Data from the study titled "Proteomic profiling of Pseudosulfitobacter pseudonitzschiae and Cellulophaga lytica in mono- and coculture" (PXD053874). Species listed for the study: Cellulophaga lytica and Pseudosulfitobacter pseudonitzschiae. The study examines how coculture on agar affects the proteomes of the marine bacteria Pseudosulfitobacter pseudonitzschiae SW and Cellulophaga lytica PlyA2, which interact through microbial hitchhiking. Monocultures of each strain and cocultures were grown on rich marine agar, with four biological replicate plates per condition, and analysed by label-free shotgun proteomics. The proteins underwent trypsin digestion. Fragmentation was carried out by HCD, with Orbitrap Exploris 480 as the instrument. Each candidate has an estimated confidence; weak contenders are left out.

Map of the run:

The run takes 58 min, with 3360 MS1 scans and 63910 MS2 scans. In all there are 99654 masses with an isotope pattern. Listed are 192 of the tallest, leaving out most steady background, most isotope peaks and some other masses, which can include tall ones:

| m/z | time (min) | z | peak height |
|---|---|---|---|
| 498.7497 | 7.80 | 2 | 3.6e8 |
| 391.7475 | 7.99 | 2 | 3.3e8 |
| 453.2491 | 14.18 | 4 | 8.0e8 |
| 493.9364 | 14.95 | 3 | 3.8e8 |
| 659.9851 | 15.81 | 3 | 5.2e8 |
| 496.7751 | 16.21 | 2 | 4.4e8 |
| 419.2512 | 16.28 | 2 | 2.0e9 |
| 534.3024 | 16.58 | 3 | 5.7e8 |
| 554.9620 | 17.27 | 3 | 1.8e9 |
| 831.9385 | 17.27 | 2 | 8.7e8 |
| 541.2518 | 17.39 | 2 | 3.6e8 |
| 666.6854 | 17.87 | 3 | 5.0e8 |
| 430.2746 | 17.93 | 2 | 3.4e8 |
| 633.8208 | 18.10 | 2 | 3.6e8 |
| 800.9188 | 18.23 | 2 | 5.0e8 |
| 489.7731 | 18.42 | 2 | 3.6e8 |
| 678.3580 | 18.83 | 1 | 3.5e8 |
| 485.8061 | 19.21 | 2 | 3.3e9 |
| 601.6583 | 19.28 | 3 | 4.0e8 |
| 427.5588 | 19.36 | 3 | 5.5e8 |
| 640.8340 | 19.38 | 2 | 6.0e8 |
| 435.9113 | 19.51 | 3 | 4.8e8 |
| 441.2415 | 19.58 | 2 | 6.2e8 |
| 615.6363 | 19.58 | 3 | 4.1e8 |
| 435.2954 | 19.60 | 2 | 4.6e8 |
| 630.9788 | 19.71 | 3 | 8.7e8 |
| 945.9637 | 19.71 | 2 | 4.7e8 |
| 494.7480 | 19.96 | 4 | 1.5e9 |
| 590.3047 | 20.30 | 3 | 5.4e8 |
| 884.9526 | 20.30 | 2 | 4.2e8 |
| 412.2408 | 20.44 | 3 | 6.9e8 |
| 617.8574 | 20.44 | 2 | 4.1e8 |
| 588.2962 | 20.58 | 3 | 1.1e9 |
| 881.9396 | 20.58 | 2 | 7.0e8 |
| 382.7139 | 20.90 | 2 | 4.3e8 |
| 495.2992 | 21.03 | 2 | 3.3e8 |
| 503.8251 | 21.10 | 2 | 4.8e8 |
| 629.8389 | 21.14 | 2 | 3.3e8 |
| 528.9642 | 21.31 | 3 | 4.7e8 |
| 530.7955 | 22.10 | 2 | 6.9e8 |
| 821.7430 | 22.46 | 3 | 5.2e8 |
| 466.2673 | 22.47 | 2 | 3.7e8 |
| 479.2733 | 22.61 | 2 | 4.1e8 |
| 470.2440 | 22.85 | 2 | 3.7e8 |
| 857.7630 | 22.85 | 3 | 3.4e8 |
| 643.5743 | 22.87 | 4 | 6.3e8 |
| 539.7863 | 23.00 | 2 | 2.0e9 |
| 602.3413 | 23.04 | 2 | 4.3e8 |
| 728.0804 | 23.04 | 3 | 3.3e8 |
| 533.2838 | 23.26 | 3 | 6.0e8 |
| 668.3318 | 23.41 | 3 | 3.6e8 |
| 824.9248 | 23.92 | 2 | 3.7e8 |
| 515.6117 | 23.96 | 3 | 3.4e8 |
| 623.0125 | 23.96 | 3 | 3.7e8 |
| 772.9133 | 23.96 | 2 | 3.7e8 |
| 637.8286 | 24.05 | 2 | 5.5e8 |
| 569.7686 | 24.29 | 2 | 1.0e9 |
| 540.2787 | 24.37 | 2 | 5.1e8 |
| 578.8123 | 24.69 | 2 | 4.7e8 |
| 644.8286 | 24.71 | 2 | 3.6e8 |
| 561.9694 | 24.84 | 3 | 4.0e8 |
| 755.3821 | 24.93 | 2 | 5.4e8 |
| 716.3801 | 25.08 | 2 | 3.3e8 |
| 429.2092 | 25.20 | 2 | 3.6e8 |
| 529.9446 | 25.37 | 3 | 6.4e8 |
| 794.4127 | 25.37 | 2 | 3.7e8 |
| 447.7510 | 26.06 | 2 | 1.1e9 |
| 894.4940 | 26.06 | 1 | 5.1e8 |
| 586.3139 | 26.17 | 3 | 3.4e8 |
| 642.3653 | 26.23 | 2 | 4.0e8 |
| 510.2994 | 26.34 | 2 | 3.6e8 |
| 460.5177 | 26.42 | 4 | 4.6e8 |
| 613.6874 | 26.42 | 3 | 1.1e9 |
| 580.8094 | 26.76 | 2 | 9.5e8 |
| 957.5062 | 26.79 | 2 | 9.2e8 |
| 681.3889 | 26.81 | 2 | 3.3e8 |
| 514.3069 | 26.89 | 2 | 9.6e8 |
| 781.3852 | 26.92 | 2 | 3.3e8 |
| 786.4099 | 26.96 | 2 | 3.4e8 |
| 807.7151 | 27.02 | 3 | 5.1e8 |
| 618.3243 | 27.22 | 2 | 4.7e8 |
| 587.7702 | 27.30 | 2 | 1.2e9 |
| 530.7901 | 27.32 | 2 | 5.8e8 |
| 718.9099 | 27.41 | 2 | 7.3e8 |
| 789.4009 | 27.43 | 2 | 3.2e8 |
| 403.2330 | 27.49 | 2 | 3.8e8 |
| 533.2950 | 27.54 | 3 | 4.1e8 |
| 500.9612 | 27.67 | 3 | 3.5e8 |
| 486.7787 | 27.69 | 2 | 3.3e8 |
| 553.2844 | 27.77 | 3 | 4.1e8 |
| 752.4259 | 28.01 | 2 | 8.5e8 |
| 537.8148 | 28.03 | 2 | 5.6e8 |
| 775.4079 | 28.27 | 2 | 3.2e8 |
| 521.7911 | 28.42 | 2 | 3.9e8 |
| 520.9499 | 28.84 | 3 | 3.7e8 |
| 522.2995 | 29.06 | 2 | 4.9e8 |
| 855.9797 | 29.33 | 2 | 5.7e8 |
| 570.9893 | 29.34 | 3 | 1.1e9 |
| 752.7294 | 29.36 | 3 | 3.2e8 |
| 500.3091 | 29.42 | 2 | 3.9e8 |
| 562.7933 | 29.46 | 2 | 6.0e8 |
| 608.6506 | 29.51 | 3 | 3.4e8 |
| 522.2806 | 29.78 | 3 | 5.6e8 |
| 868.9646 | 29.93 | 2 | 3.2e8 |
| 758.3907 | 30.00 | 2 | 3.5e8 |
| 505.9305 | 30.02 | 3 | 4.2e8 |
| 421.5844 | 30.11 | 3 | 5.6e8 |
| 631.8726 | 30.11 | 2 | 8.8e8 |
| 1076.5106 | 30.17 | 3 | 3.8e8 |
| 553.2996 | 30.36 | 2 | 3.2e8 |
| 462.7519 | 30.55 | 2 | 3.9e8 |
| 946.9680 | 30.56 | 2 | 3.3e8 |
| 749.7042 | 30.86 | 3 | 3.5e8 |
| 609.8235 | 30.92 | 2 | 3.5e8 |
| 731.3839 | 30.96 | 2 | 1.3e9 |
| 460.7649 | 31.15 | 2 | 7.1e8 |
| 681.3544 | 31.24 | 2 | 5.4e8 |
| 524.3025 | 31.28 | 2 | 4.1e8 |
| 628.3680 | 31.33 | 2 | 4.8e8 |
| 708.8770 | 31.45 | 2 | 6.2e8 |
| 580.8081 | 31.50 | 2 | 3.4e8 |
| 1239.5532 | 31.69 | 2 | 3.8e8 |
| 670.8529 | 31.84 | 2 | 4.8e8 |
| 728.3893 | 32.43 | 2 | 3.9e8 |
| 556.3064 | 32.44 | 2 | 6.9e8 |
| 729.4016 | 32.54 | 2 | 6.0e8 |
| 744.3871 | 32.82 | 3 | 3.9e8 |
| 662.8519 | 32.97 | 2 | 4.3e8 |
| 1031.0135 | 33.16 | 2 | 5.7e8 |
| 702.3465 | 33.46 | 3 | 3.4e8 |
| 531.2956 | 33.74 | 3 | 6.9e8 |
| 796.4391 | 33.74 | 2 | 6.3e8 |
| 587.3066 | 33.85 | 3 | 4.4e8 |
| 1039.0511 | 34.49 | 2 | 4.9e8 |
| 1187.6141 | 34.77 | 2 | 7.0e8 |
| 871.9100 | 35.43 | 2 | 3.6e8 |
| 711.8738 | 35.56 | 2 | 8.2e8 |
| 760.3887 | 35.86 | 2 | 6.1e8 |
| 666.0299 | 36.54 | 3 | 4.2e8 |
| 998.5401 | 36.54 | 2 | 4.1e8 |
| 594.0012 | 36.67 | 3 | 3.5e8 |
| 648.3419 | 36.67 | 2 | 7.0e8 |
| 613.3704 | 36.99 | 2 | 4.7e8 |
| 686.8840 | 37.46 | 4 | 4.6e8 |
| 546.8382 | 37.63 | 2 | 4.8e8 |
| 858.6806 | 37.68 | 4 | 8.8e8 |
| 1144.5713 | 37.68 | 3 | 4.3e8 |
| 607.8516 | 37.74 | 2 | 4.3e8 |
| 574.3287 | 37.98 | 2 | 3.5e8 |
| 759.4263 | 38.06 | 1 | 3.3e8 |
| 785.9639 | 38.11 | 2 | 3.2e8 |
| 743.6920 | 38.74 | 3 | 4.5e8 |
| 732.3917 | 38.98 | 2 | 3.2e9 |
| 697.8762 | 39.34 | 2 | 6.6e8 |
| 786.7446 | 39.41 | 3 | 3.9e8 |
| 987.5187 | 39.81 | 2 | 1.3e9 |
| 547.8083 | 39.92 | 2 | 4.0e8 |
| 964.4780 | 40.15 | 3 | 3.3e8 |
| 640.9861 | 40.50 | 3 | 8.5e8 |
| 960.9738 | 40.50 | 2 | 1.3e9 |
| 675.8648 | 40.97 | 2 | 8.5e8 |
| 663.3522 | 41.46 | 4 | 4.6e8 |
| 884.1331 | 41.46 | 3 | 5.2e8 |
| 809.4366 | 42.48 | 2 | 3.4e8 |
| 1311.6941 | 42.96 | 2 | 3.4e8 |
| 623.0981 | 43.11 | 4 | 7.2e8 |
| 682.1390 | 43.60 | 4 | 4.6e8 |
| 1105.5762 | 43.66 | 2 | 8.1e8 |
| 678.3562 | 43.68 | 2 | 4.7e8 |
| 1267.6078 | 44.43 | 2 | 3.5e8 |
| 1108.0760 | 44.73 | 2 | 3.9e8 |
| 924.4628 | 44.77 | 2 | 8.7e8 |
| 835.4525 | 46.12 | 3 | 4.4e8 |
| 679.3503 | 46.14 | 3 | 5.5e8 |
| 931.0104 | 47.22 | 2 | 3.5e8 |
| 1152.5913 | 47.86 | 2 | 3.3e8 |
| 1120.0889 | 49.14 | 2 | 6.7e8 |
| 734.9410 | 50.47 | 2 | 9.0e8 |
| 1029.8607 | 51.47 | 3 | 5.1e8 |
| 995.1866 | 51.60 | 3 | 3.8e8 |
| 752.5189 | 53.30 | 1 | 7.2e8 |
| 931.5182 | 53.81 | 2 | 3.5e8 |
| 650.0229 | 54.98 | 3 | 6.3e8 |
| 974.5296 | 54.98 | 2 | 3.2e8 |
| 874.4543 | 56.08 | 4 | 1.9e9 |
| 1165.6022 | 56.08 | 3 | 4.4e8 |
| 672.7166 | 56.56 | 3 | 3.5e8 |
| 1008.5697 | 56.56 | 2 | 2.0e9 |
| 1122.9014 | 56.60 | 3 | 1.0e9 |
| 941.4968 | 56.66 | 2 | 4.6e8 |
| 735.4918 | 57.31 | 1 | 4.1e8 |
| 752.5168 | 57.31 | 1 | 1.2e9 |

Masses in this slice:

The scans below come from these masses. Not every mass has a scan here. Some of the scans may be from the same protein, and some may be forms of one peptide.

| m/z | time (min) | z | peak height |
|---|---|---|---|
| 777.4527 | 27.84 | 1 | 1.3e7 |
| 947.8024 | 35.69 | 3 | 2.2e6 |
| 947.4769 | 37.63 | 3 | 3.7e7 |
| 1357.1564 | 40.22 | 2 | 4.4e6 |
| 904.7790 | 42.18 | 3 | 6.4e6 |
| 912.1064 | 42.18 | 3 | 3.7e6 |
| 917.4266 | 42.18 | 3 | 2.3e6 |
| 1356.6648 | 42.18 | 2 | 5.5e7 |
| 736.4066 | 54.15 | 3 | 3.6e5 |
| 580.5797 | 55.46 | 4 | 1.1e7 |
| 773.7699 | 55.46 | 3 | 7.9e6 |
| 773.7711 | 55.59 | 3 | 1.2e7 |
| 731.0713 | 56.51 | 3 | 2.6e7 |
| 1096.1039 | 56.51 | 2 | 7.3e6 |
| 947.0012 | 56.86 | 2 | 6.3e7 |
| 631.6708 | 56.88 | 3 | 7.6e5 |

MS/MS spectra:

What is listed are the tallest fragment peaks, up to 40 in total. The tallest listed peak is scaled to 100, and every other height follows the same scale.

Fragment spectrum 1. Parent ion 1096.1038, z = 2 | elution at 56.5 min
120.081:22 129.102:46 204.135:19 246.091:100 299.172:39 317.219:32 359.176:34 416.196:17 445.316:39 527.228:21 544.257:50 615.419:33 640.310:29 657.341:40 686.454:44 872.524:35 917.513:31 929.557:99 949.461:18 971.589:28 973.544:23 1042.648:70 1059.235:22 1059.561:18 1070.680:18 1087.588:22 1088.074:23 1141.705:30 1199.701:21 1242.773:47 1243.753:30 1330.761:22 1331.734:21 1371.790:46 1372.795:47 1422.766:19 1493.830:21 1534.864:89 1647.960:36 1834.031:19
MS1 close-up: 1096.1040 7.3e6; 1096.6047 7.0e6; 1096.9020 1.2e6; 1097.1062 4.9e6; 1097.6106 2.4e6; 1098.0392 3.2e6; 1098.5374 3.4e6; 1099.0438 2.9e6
Fragment assignments: y1-H2O (129.102), y2 (204.135), b2 (246.091), int(IGQ) (299.172), y3 (317.219), b3 (359.176), b4 (416.196), y4 (445.316), b5-NH3 (527.228), b5 (544.257), y6 (615.419), b6-NH3 (640.310), b6 (657.341), y7 (686.454), y8 (872.524), y9 (929.557), b8 (949.461), y18²⁺ (973.544), y10 (1042.648), prec-NH3²⁺ (1087.588), y11 (1141.705), y12 (1242.773), y13 (1371.790), y13 isotope (1372.795), y14 (1534.864), y15 (1647.960)
Candidate: MNIGQIYETVLGWAGLKLGK
Conf.: 0.99
From: DNA-directed RNA polymerase subunit beta (rpoB, F0RA30)

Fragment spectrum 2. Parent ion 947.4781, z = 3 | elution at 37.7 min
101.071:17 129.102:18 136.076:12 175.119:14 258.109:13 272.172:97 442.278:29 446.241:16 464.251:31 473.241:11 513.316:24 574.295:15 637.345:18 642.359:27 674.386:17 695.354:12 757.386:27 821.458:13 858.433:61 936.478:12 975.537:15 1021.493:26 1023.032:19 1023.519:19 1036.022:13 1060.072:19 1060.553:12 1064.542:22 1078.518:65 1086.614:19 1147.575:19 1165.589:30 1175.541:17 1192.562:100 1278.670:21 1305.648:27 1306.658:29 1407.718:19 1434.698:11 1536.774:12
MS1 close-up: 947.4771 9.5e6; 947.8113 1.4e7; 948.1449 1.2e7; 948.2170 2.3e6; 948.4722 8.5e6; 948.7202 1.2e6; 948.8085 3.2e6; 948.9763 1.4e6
Fragment assignments: immonium Q (101.071), immonium Y (136.076), y1 (175.119), int(EQ) (258.109), y2 (272.172), y4 (442.278), b4-H2O (446.241), b4 (464.251), int(PIFD) (473.241), y5 (513.316), b11-H2O²⁺ (574.295), y6 (642.359), b6 (674.386), b13-H2O²⁺ (695.354), y7 (757.386), b7 (821.458), y8 (858.433), b8 (936.478), y9 (1021.493), b10 (1064.542), y10 (1078.518), b11-H2O (1147.575), b11 (1165.589), y11-NH3 (1175.541), y11 (1192.562), b12 (1278.670), y12 (1305.648), y12 isotope (1306.658), b13 (1407.718)
Candidate: KYATPIFDGATLEQINGYTDEAGIPR
Conf.: 0.99
From: DNA-directed RNA polymerase subunit beta (rpoB, F0RA30)

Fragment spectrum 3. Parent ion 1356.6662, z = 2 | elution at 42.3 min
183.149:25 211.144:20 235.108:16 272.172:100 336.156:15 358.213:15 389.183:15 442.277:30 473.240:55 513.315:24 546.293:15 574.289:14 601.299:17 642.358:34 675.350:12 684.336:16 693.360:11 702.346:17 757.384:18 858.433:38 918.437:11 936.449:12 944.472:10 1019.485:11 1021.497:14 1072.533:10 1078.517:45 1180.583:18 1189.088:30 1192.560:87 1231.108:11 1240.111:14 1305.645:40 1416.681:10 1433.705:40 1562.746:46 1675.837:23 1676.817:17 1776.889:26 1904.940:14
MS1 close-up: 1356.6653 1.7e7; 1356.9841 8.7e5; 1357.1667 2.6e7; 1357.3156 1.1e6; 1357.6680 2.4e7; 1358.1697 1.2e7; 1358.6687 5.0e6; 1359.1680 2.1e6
Relative to scan 2, the neutral mass is about 128.09 Da lighter. Recurring here: scan 2's y5, y6, y7, y8, y9, y10, y11 and y12. Shifted by that mass: scan 2's b4 to 336.156 (b3 here), b6 to 546.293 (b5 here), b7 to 693.360 (b6 here), b10 to 936.449 (b9 here).
Fragment assignments: int(PI-CO) (183.149), int(PI) (211.144), b2 (235.108), y2 (272.172), b3 (336.156), int(PIF) (358.213), y4 (442.277), int(PIFD) (473.240), y5 (513.315), b5 (546.293), int(PIFDGA) (601.299), y6 (642.358), b6-H2O (675.350), b6 (693.360), y7 (757.384), y8 (858.433), b9-H2O (918.437), b9 (936.449), b10-H2O (1019.485), y9 (1021.497), y10 (1078.517), y22-NH3²⁺ (1180.583), y22²⁺ (1189.088), y11 (1192.560), y23-NH3²⁺ (1231.108), y12 (1305.645), y13-NH3 (1416.681), y13 (1433.705), y14 (1562.746), y15 (1675.837), y16 (1776.889), y18 (1904.940)
Candidate: YATPIFDGATLEQINGYTDEAGIPR
Conf.: 0.99
From: DNA-directed RNA polymerase subunit beta (rpoB, F0RA30)

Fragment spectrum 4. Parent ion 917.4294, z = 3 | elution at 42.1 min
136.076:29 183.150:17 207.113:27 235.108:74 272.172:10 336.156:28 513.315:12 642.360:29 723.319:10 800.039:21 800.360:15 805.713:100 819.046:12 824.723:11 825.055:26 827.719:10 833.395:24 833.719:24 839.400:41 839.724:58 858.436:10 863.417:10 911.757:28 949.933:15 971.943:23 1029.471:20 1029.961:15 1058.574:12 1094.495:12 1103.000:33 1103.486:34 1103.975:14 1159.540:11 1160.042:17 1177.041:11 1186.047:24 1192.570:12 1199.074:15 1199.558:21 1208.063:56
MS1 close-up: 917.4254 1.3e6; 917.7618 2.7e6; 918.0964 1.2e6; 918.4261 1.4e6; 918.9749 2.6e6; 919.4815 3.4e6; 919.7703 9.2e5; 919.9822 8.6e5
Fragment assignments: immonium Y (136.076), a2 (207.113), b2 (235.108), y2 (272.172), b3 (336.156), y5 (513.315), y6 (642.360), y22³⁺ (805.713), y23³⁺ (839.400), y8 (858.436), prec-NH3³⁺ (911.757), y18²⁺ (971.943), y19²⁺ (1029.471), y20-NH3²⁺ (1094.495), y20²⁺ (1103.000), y21²⁺ (1159.540), y21²⁺ isotope (1160.042), y11 (1192.570), y22-H2O²⁺ (1199.074), y22-NH3²⁺ (1199.558), y22²⁺ (1208.063)
Candidate: YATPIFDGATLEQINGYTDEAGIPR with a calcium ion in place of two protons (+37.947 Da) (unlocalised)
Conf.: 0.40
From: DNA-directed RNA polymerase subunit beta (rpoB, F0RA30), if the peptide is right

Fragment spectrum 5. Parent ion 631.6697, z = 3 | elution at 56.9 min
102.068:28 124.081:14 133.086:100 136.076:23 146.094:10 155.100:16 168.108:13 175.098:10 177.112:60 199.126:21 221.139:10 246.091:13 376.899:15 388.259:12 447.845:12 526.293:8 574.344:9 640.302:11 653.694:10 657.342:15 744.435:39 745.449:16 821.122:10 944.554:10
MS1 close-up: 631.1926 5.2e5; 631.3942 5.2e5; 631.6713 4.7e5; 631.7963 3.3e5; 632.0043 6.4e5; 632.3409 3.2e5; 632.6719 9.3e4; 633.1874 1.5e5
Compared with scan 1, the neutral mass is about 298.21 Da lighter. Shared peaks include scan 1's b2 and b6. Shifted by that mass: that scan's y7 to 388.259 (y4 here), y10 to 744.435 (y7 here), y12 to 944.554 (y9 here).
Fragment assignments: immonium Y (136.076), b2 (246.091), y4 (388.259), y5 (574.344), b6-NH3 (640.302), b6 (657.342), y7 (744.435), y9 (944.554)
Candidate: MNIGQIYETVLGWAGLK
Conf.: 0.90
From: DNA-directed RNA polymerase subunit beta (rpoB, F0RA30)

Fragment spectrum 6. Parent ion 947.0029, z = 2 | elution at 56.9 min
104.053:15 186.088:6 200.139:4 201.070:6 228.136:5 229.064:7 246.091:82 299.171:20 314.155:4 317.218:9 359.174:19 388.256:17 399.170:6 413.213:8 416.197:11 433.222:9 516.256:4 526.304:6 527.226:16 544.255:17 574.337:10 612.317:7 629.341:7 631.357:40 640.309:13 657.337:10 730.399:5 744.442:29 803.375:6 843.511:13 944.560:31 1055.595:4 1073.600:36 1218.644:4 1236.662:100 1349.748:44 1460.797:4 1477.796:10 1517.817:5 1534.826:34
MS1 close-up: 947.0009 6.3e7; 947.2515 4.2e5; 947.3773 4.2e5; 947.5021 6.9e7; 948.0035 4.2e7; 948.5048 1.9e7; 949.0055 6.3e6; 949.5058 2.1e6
Same neutral mass as scan 5, in a different charge state and at about the same time. Recurring here: scan 5's b2, b6, y4, y5, y7 and y9.
Fragment assignments: immonium M (104.053), int(GQ) (186.088), int(NI-CO) (200.139), int(NI) (228.136), b2-NH3 (229.064), b2 (246.091), int(IGQ) (299.171), y3 (317.218), b3 (359.174), y4 (388.256), b4-NH3 (399.170), int(NIGQ) (413.213), b4 (416.197), a5 (516.256), b5-NH3 (527.226), b5 (544.255), y5 (574.337), a6 (629.341), y6 (631.357), b6-NH3 (640.309), b6 (657.337), y13-H2O²⁺ (730.399), y7 (744.442), b7-NH3 (803.375), y8 (843.511), y9 (944.560), y10-H2O (1055.595), y10 (1073.600), y11-H2O (1218.644), y11 (1236.662), y12 (1349.748), y13 (1477.796), y14 (1534.826)
Candidate: MNIGQIYETVLGWAGLK
Conf.: 0.99
From: DNA-directed RNA polymerase subunit beta (rpoB, F0RA30)

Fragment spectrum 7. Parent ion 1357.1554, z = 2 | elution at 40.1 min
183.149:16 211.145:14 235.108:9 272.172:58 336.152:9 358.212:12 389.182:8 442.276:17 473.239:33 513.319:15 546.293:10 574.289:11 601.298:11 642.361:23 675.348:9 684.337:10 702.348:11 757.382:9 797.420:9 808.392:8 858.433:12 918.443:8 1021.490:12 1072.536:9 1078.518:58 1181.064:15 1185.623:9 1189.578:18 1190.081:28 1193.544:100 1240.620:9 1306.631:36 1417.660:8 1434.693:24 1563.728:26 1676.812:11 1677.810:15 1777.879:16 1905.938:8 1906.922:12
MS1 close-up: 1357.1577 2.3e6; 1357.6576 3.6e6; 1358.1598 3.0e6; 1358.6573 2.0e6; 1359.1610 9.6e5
Relative to scan 3, the neutral mass is about 0.98 Da heavier. Shared peaks include that scan's y2, y4, y5, y6, y7, y8, y9 and y10. Moved by the same mass: scan 3's y11 to 1193.544, y12 to 1306.631, y13 to 1434.693, y14 to 1563.728, y15 to 1676.812.
Fragment assignments: int(PI-CO) (183.149), int(PI) (211.145), b2 (235.108), y2 (272.172), b3 (336.152), int(PIF) (358.212), y4 (442.276), int(PIFD) (473.239), y5 (513.319), b5 (546.293), int(PIFDGA) (601.298), y6 (642.361), b6-H2O (675.348), y7 (757.382), b7 (808.392), y8 (858.433), b9-H2O (918.443), y9 (1021.490), y10 (1078.518), y22-NH3²⁺ (1181.064), y22²⁺ (1189.578), y22²⁺ isotope (1190.081), y11 (1193.544), y12 (1306.631), y13-NH3 (1417.660), y13 (1434.693), y14 (1563.728), y15 (1676.812), y15 isotope (1677.810), y16 (1777.879), y18 (1905.938)
Candidate: YATPIFDGATLEQIN(+0.98)GYTDEAGIPR
Conf.: 0.99
From: DNA-directed RNA polymerase subunit beta (rpoB, F0RA30)

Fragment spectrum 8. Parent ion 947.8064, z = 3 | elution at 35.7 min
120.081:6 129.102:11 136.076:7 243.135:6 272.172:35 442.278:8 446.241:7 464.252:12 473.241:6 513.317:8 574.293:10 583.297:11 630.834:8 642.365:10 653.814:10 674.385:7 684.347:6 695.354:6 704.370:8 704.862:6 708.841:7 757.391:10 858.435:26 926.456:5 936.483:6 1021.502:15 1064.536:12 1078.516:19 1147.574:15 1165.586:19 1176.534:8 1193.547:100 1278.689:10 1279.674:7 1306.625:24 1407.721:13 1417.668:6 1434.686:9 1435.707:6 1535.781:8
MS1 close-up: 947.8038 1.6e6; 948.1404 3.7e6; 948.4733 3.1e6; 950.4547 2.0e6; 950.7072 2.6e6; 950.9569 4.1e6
Relative to scan 2, this peptide measures about 0.98 Da heavier. Shared peaks include scan 2's y2, y4, y5, y6, y7, y8, y9 and y10. Moved by the same mass: that scan's y11 to 1193.547, y12 to 1306.625.
Fragment assignments: immonium F (120.081), immonium Y (136.076), int(LE) (243.135), y2 (272.172), y4 (442.278), b4-H2O (446.241), b4 (464.252), int(PIFD) (473.241), y5 (513.317), b11-H2O²⁺ (574.293), b11²⁺ (583.297), b12-H2O²⁺ (630.834), y6 (642.365), y12²⁺ (653.814), b6 (674.385), b13-H2O²⁺ (695.354), b13²⁺ (704.370), y13-H2O²⁺ (708.841), y7 (757.391), y8 (858.435), b8 (936.483), y9 (1021.502), b10 (1064.536), y10 (1078.516), b11-H2O (1147.574), b11 (1165.586), y11-NH3 (1176.534), y11 (1193.547), b12 (1278.689), y12 (1306.625), b13 (1407.721), y13-NH3 (1417.668), y13 (1434.686), b14 (1535.781)
Candidate: KYATPIFDGATLEQIN(+0.98)GYTDEAGIPR
Conf.: 0.99
From: DNA-directed RNA polymerase subunit beta (rpoB, F0RA30)

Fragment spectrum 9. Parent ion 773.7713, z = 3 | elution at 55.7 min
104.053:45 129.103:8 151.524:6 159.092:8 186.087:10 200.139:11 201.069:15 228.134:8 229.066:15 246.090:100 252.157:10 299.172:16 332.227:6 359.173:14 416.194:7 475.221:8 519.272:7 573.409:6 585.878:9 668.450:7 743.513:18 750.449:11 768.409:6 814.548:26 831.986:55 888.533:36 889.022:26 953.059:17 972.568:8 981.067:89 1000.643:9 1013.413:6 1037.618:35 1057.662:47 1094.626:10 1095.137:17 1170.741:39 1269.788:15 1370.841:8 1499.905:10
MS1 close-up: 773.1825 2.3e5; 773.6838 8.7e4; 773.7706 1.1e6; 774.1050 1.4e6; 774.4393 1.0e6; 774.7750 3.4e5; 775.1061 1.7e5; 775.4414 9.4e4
Compared with scan 1, the neutral mass is about 128.10 Da heavier. Shared peaks include that scan's b2, b3 and b4. Shifted by that mass: that scan's y2 to 332.227 (y3 here), y4 to 573.409 (y5 here), y6 to 743.513 (y7 here), y7 to 814.548 (y8 here), y8 to 1000.643 (y9 here).
Fragment assignments: immonium M (104.053), y1-H2O (129.103), immonium W (159.092), int(GQ) (186.087), int(NI-CO) (200.139), int(NI) (228.134), b2-NH3 (229.066), b2 (246.090), int(IGQ) (299.172), y3 (332.227), b3 (359.173), b4 (416.194), y5 (573.409), y11²⁺ (585.878), y7 (743.513), y14²⁺ (750.449), y8 (814.548), y15²⁺ (831.986), y16²⁺ (888.533), y18-NH3²⁺ (972.568), y18²⁺ (981.067), y9 (1000.643), y19²⁺ (1037.618), y10 (1057.662), y20²⁺ (1094.626), y20²⁺ isotope (1095.137), y11 (1170.741), y12 (1269.788), y13 (1370.841), y14 (1499.905)
Candidate: MNIGQIYETVLGWAGLKLGKK
Conf.: 0.99
From: DNA-directed RNA polymerase subunit beta (rpoB, F0RA30)

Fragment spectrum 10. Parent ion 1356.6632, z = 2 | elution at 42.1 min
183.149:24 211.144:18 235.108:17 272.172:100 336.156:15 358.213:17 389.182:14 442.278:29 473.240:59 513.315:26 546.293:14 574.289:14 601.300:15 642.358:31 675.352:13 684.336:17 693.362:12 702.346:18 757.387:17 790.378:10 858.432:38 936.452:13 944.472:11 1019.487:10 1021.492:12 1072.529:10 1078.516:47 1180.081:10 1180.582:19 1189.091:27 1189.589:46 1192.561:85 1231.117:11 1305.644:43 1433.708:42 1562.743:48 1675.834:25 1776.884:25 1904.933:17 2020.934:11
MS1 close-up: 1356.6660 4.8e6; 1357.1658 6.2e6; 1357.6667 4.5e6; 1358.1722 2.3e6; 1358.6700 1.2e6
Same precursor as scan 3 and at about the same time. Shared peaks include that scan's y11, y12, y13, y14, y15, y16, y18 and y22²⁺.
Fragment assignments: int(PI-CO) (183.149), int(PI) (211.144), b2 (235.108), y2 (272.172), b3 (336.156), int(PIF) (358.213), y4 (442.278), int(PIFD) (473.240), y5 (513.315), b5 (546.293), int(PIFDGA) (601.300), y6 (642.358), b6-H2O (675.352), b6 (693.362), y7 (757.387), b7-H2O (790.378), y8 (858.432), b9 (936.452), b10-H2O (1019.487), y9 (1021.492), y10 (1078.516), y22-H2O²⁺ (1180.081), y22-NH3²⁺ (1180.582), y22²⁺ (1189.091), y22²⁺ isotope (1189.589), y11 (1192.561), y12 (1305.644), y13 (1433.708), y14 (1562.743), y15 (1675.834), y16 (1776.884), y18 (1904.933)
Candidate: YATPIFDGATLEQINGYTDEAGIPR
Conf.: 0.99
From: DNA-directed RNA polymerase subunit beta (rpoB, F0RA30)

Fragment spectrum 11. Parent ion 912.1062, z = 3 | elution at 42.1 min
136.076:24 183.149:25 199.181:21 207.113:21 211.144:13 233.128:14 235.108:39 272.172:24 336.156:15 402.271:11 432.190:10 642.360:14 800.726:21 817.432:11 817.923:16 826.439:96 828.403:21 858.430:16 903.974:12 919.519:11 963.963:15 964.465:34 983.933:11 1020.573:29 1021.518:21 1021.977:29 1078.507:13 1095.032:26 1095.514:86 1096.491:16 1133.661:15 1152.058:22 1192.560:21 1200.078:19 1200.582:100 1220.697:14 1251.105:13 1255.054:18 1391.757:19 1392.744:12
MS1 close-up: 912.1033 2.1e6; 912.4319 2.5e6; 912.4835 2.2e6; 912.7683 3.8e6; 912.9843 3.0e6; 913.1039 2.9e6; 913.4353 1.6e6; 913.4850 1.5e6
Fragment assignments: immonium Y (136.076), a2 (207.113), b2 (235.108), y2 (272.172), b3 (336.156), y6 (642.360), y8 (858.430), y18²⁺ (963.963), y18²⁺ isotope (964.465), y11 (1192.560), y22²⁺ (1200.078)
Candidate: YATPIFDGATLEQINGYTDEAGIPR plus a sodium ion in place of a proton (+21.982 Da), site not determined
Conf.: 0.40
From: DNA-directed RNA polymerase subunit beta (rpoB, F0RA30), if the peptide is right

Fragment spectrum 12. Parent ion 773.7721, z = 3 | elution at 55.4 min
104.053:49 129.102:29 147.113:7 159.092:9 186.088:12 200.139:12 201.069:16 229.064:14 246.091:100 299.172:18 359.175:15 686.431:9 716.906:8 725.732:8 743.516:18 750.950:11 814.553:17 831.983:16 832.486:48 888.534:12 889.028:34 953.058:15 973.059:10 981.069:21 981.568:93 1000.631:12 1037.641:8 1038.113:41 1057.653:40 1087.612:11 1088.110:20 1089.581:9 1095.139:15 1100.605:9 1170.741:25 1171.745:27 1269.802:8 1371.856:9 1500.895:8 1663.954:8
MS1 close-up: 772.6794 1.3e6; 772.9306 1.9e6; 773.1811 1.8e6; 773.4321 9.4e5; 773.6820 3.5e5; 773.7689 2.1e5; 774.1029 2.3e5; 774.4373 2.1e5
Same precursor as scan 9 and at about the same time. Shared peaks include that scan's y8, y9, y10, y11, y12, y15²⁺, y16²⁺ and y18²⁺.
Fragment assignments: immonium M (104.053), y1-H2O (129.102), y1 (147.113), immonium W (159.092), int(GQ) (186.088), b2-NH3 (229.064), b2 (246.091), int(IGQ) (299.172), b3 (359.175), y7 (743.516), y8 (814.553), y15²⁺ (831.983), y16²⁺ (888.534), y18²⁺ (981.069), y9 (1000.631), y10 (1057.653), y11 (1170.741), y11 isotope (1171.745), y12 (1269.802)
Candidate: MNIGQIYETVLGWAGLKLGKK
Conf.: 0.99
From: DNA-directed RNA polymerase subunit beta (rpoB, F0RA30)

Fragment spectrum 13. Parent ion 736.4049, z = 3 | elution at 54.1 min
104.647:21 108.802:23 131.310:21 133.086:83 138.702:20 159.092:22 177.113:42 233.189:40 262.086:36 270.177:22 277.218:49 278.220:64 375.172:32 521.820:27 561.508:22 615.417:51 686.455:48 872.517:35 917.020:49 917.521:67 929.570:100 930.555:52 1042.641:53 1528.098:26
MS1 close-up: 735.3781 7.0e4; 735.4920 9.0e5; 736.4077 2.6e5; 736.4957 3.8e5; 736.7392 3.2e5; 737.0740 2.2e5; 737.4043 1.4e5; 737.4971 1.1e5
Relative to scan 1, this peptide measures about 16.00 Da heavier. The peaks in common include that scan's y6, y7, y9 and y10. Shifted by that mass: that scan's b2 to 262.086, b3 to 375.172.
Fragment assignments: immonium W (159.092), b2 (262.086), b3 (375.172), y10²⁺ (521.820), y6 (615.417), y7 (686.455), y17²⁺ (917.020), y17²⁺ isotope (917.521), y9 (929.570), y10 (1042.641)
Candidate: M(+15.99)NIGQIYETVLGWAGLKLGK
Conf.: 0.90
From: DNA-directed RNA polymerase subunit beta (rpoB, F0RA30)

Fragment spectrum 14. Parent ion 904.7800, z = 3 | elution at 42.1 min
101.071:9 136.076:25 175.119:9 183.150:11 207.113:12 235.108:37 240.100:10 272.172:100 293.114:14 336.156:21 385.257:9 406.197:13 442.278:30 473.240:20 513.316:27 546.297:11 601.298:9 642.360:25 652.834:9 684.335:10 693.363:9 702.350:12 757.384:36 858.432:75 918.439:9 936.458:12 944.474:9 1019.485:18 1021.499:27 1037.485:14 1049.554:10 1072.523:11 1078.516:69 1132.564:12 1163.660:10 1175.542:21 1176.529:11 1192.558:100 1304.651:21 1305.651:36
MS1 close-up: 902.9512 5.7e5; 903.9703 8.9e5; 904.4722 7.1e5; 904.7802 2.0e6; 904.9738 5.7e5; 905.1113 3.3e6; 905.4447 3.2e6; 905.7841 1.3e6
The same neutral mass as scan 3, at another charge and at about the same time. Shared peaks include scan 3's y5, y6, y7, y8, y9, y10, y11 and y12.
Fragment assignments: immonium Q (101.071), immonium Y (136.076), y1 (175.119), a2 (207.113), b2 (235.108), y2 (272.172), b3 (336.156), y3 (385.257), y4 (442.278), int(PIFD) (473.240), y5 (513.316), b5 (546.297), int(PIFDGA) (601.298), y6 (642.360), b6 (693.363), y7 (757.384), y8 (858.432), b9-H2O (918.439), b9 (936.458), b10-H2O (1019.485), y9 (1021.499), b10 (1037.485), y10 (1078.516), b11-H2O (1132.564), y11-NH3 (1175.542), y11 (1192.558), y12 (1305.651)
Candidate: YATPIFDGATLEQINGYTDEAGIPR
Conf.: 0.99
From: DNA-directed RNA polymerase subunit beta (rpoB, F0RA30)

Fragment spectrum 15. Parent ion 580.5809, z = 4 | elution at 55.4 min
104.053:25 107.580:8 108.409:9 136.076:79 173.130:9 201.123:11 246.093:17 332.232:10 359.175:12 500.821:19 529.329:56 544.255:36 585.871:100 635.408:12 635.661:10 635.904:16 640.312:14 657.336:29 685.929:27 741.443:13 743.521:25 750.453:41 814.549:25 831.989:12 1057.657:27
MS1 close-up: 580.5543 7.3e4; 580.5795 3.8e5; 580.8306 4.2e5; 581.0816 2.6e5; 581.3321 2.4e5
The same neutral mass as scan 12, in a different charge state and at about the same time. The peaks in common include that scan's b2, b3, y7, y8, y10 and y15²⁺.
Fragment assignments: immonium M (104.053), immonium Y (136.076), int(TV-CO) (173.130), int(TV) (201.123), b2 (246.093), y3 (332.232), b3 (359.175), y9²⁺ (500.821), y10²⁺ (529.329), b5 (544.255), y11²⁺ (585.871), y12²⁺ (635.408), y12²⁺ isotope (635.904), b6-NH3 (640.312), b6 (657.336), y13²⁺ (685.929), y14-H2O²⁺ (741.443), y7 (743.521), y14²⁺ (750.453), y8 (814.549), y15²⁺ (831.989), y10 (1057.657)
Candidate: MNIGQIYETVLGWAGLKLGKK
Conf.: 0.99
From: DNA-directed RNA polymerase subunit beta (rpoB, F0RA30)

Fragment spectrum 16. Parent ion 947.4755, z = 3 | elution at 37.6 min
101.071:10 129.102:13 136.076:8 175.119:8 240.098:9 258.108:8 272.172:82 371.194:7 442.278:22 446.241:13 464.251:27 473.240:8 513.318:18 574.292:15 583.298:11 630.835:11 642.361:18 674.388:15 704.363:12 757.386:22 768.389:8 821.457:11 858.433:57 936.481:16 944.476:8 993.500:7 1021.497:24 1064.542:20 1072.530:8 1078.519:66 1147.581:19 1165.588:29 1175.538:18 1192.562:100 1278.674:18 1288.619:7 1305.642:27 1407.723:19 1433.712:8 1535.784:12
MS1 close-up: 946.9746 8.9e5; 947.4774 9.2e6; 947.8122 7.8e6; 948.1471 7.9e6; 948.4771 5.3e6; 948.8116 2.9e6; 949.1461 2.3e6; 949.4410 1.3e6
Same precursor as scan 2 and at about the same time. Shared peaks include that scan's y5, y6, y7, y8, y9, y10, y11 and y12.
Fragment assignments: immonium Q (101.071), immonium Y (136.076), y1 (175.119), int(EQ-H2O) (240.098), int(EQ) (258.108), y2 (272.172), int(LEQ) (371.194), y4 (442.278), b4-H2O (446.241), b4 (464.251), int(PIFD) (473.240), y5 (513.318), b11-H2O²⁺ (574.292), b11²⁺ (583.298), b12-H2O²⁺ (630.835), y6 (642.361), b6 (674.388), b13²⁺ (704.363), y7 (757.386), b14²⁺ (768.389), b7 (821.457), y8 (858.433), b8 (936.481), b9 (993.500), y9 (1021.497), b10 (1064.542), y10 (1078.519), b11-H2O (1147.581), b11 (1165.588), y11-NH3 (1175.538), y11 (1192.562), b12 (1278.674), y12-NH3 (1288.619), y12 (1305.642), b13 (1407.723), y13 (1433.712), b14 (1535.784)
Candidate: KYATPIFDGATLEQINGYTDEAGIPR
Conf.: 0.99
From: DNA-directed RNA polymerase subunit beta (rpoB, F0RA30)

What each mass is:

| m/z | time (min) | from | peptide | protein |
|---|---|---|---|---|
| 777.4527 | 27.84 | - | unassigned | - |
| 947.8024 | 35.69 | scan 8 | KYATPIFDGATLEQIN(+0.98)GYTDEAGIPR | rpoB |
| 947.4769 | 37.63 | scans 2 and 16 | KYATPIFDGATLEQINGYTDEAGIPR | rpoB |
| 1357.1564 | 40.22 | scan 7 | YATPIFDGATLEQIN(+0.98)GYTDEAGIPR | rpoB |
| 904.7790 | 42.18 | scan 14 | YATPIFDGATLEQINGYTDEAGIPR | rpoB |
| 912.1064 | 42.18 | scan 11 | YATPIFDGATLEQINGYTDEAGIPR + a sodium ion in place of a proton (+21.982 Da) (site open) (only a guess) | rpoB, if the peptide is right |
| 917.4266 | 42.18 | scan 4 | YATPIFDGATLEQINGYTDEAGIPR, carrying a calcium ion in place of two protons (+37.947 Da) at an undetermined site (only a guess) | rpoB, if the peptide is right |
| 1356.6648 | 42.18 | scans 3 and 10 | YATPIFDGATLEQINGYTDEAGIPR | rpoB |
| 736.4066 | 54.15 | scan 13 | M(+15.99)NIGQIYETVLGWAGLKLGK | rpoB |
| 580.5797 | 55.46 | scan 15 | MNIGQIYETVLGWAGLKLGKK | rpoB |
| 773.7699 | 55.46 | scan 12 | MNIGQIYETVLGWAGLKLGKK | rpoB |
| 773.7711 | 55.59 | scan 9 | MNIGQIYETVLGWAGLKLGKK | rpoB |
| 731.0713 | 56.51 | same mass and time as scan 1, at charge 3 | MNIGQIYETVLGWAGLKLGK | rpoB |
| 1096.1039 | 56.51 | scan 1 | MNIGQIYETVLGWAGLKLGK | rpoB |
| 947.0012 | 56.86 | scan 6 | MNIGQIYETVLGWAGLK | rpoB |
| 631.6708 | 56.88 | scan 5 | MNIGQIYETVLGWAGLK | rpoB |

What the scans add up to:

- Scans 1, 2, 3, 5, 6, 7, 8, 9, 10, 12, 13, 14, 15 and 16: 5 peptides of DNA-directed RNA polymerase subunit beta (rpoB, F0RA30). These scans cover residues 1089-1134 of its 1269 residues. Scans 4 and 11 may belong here too.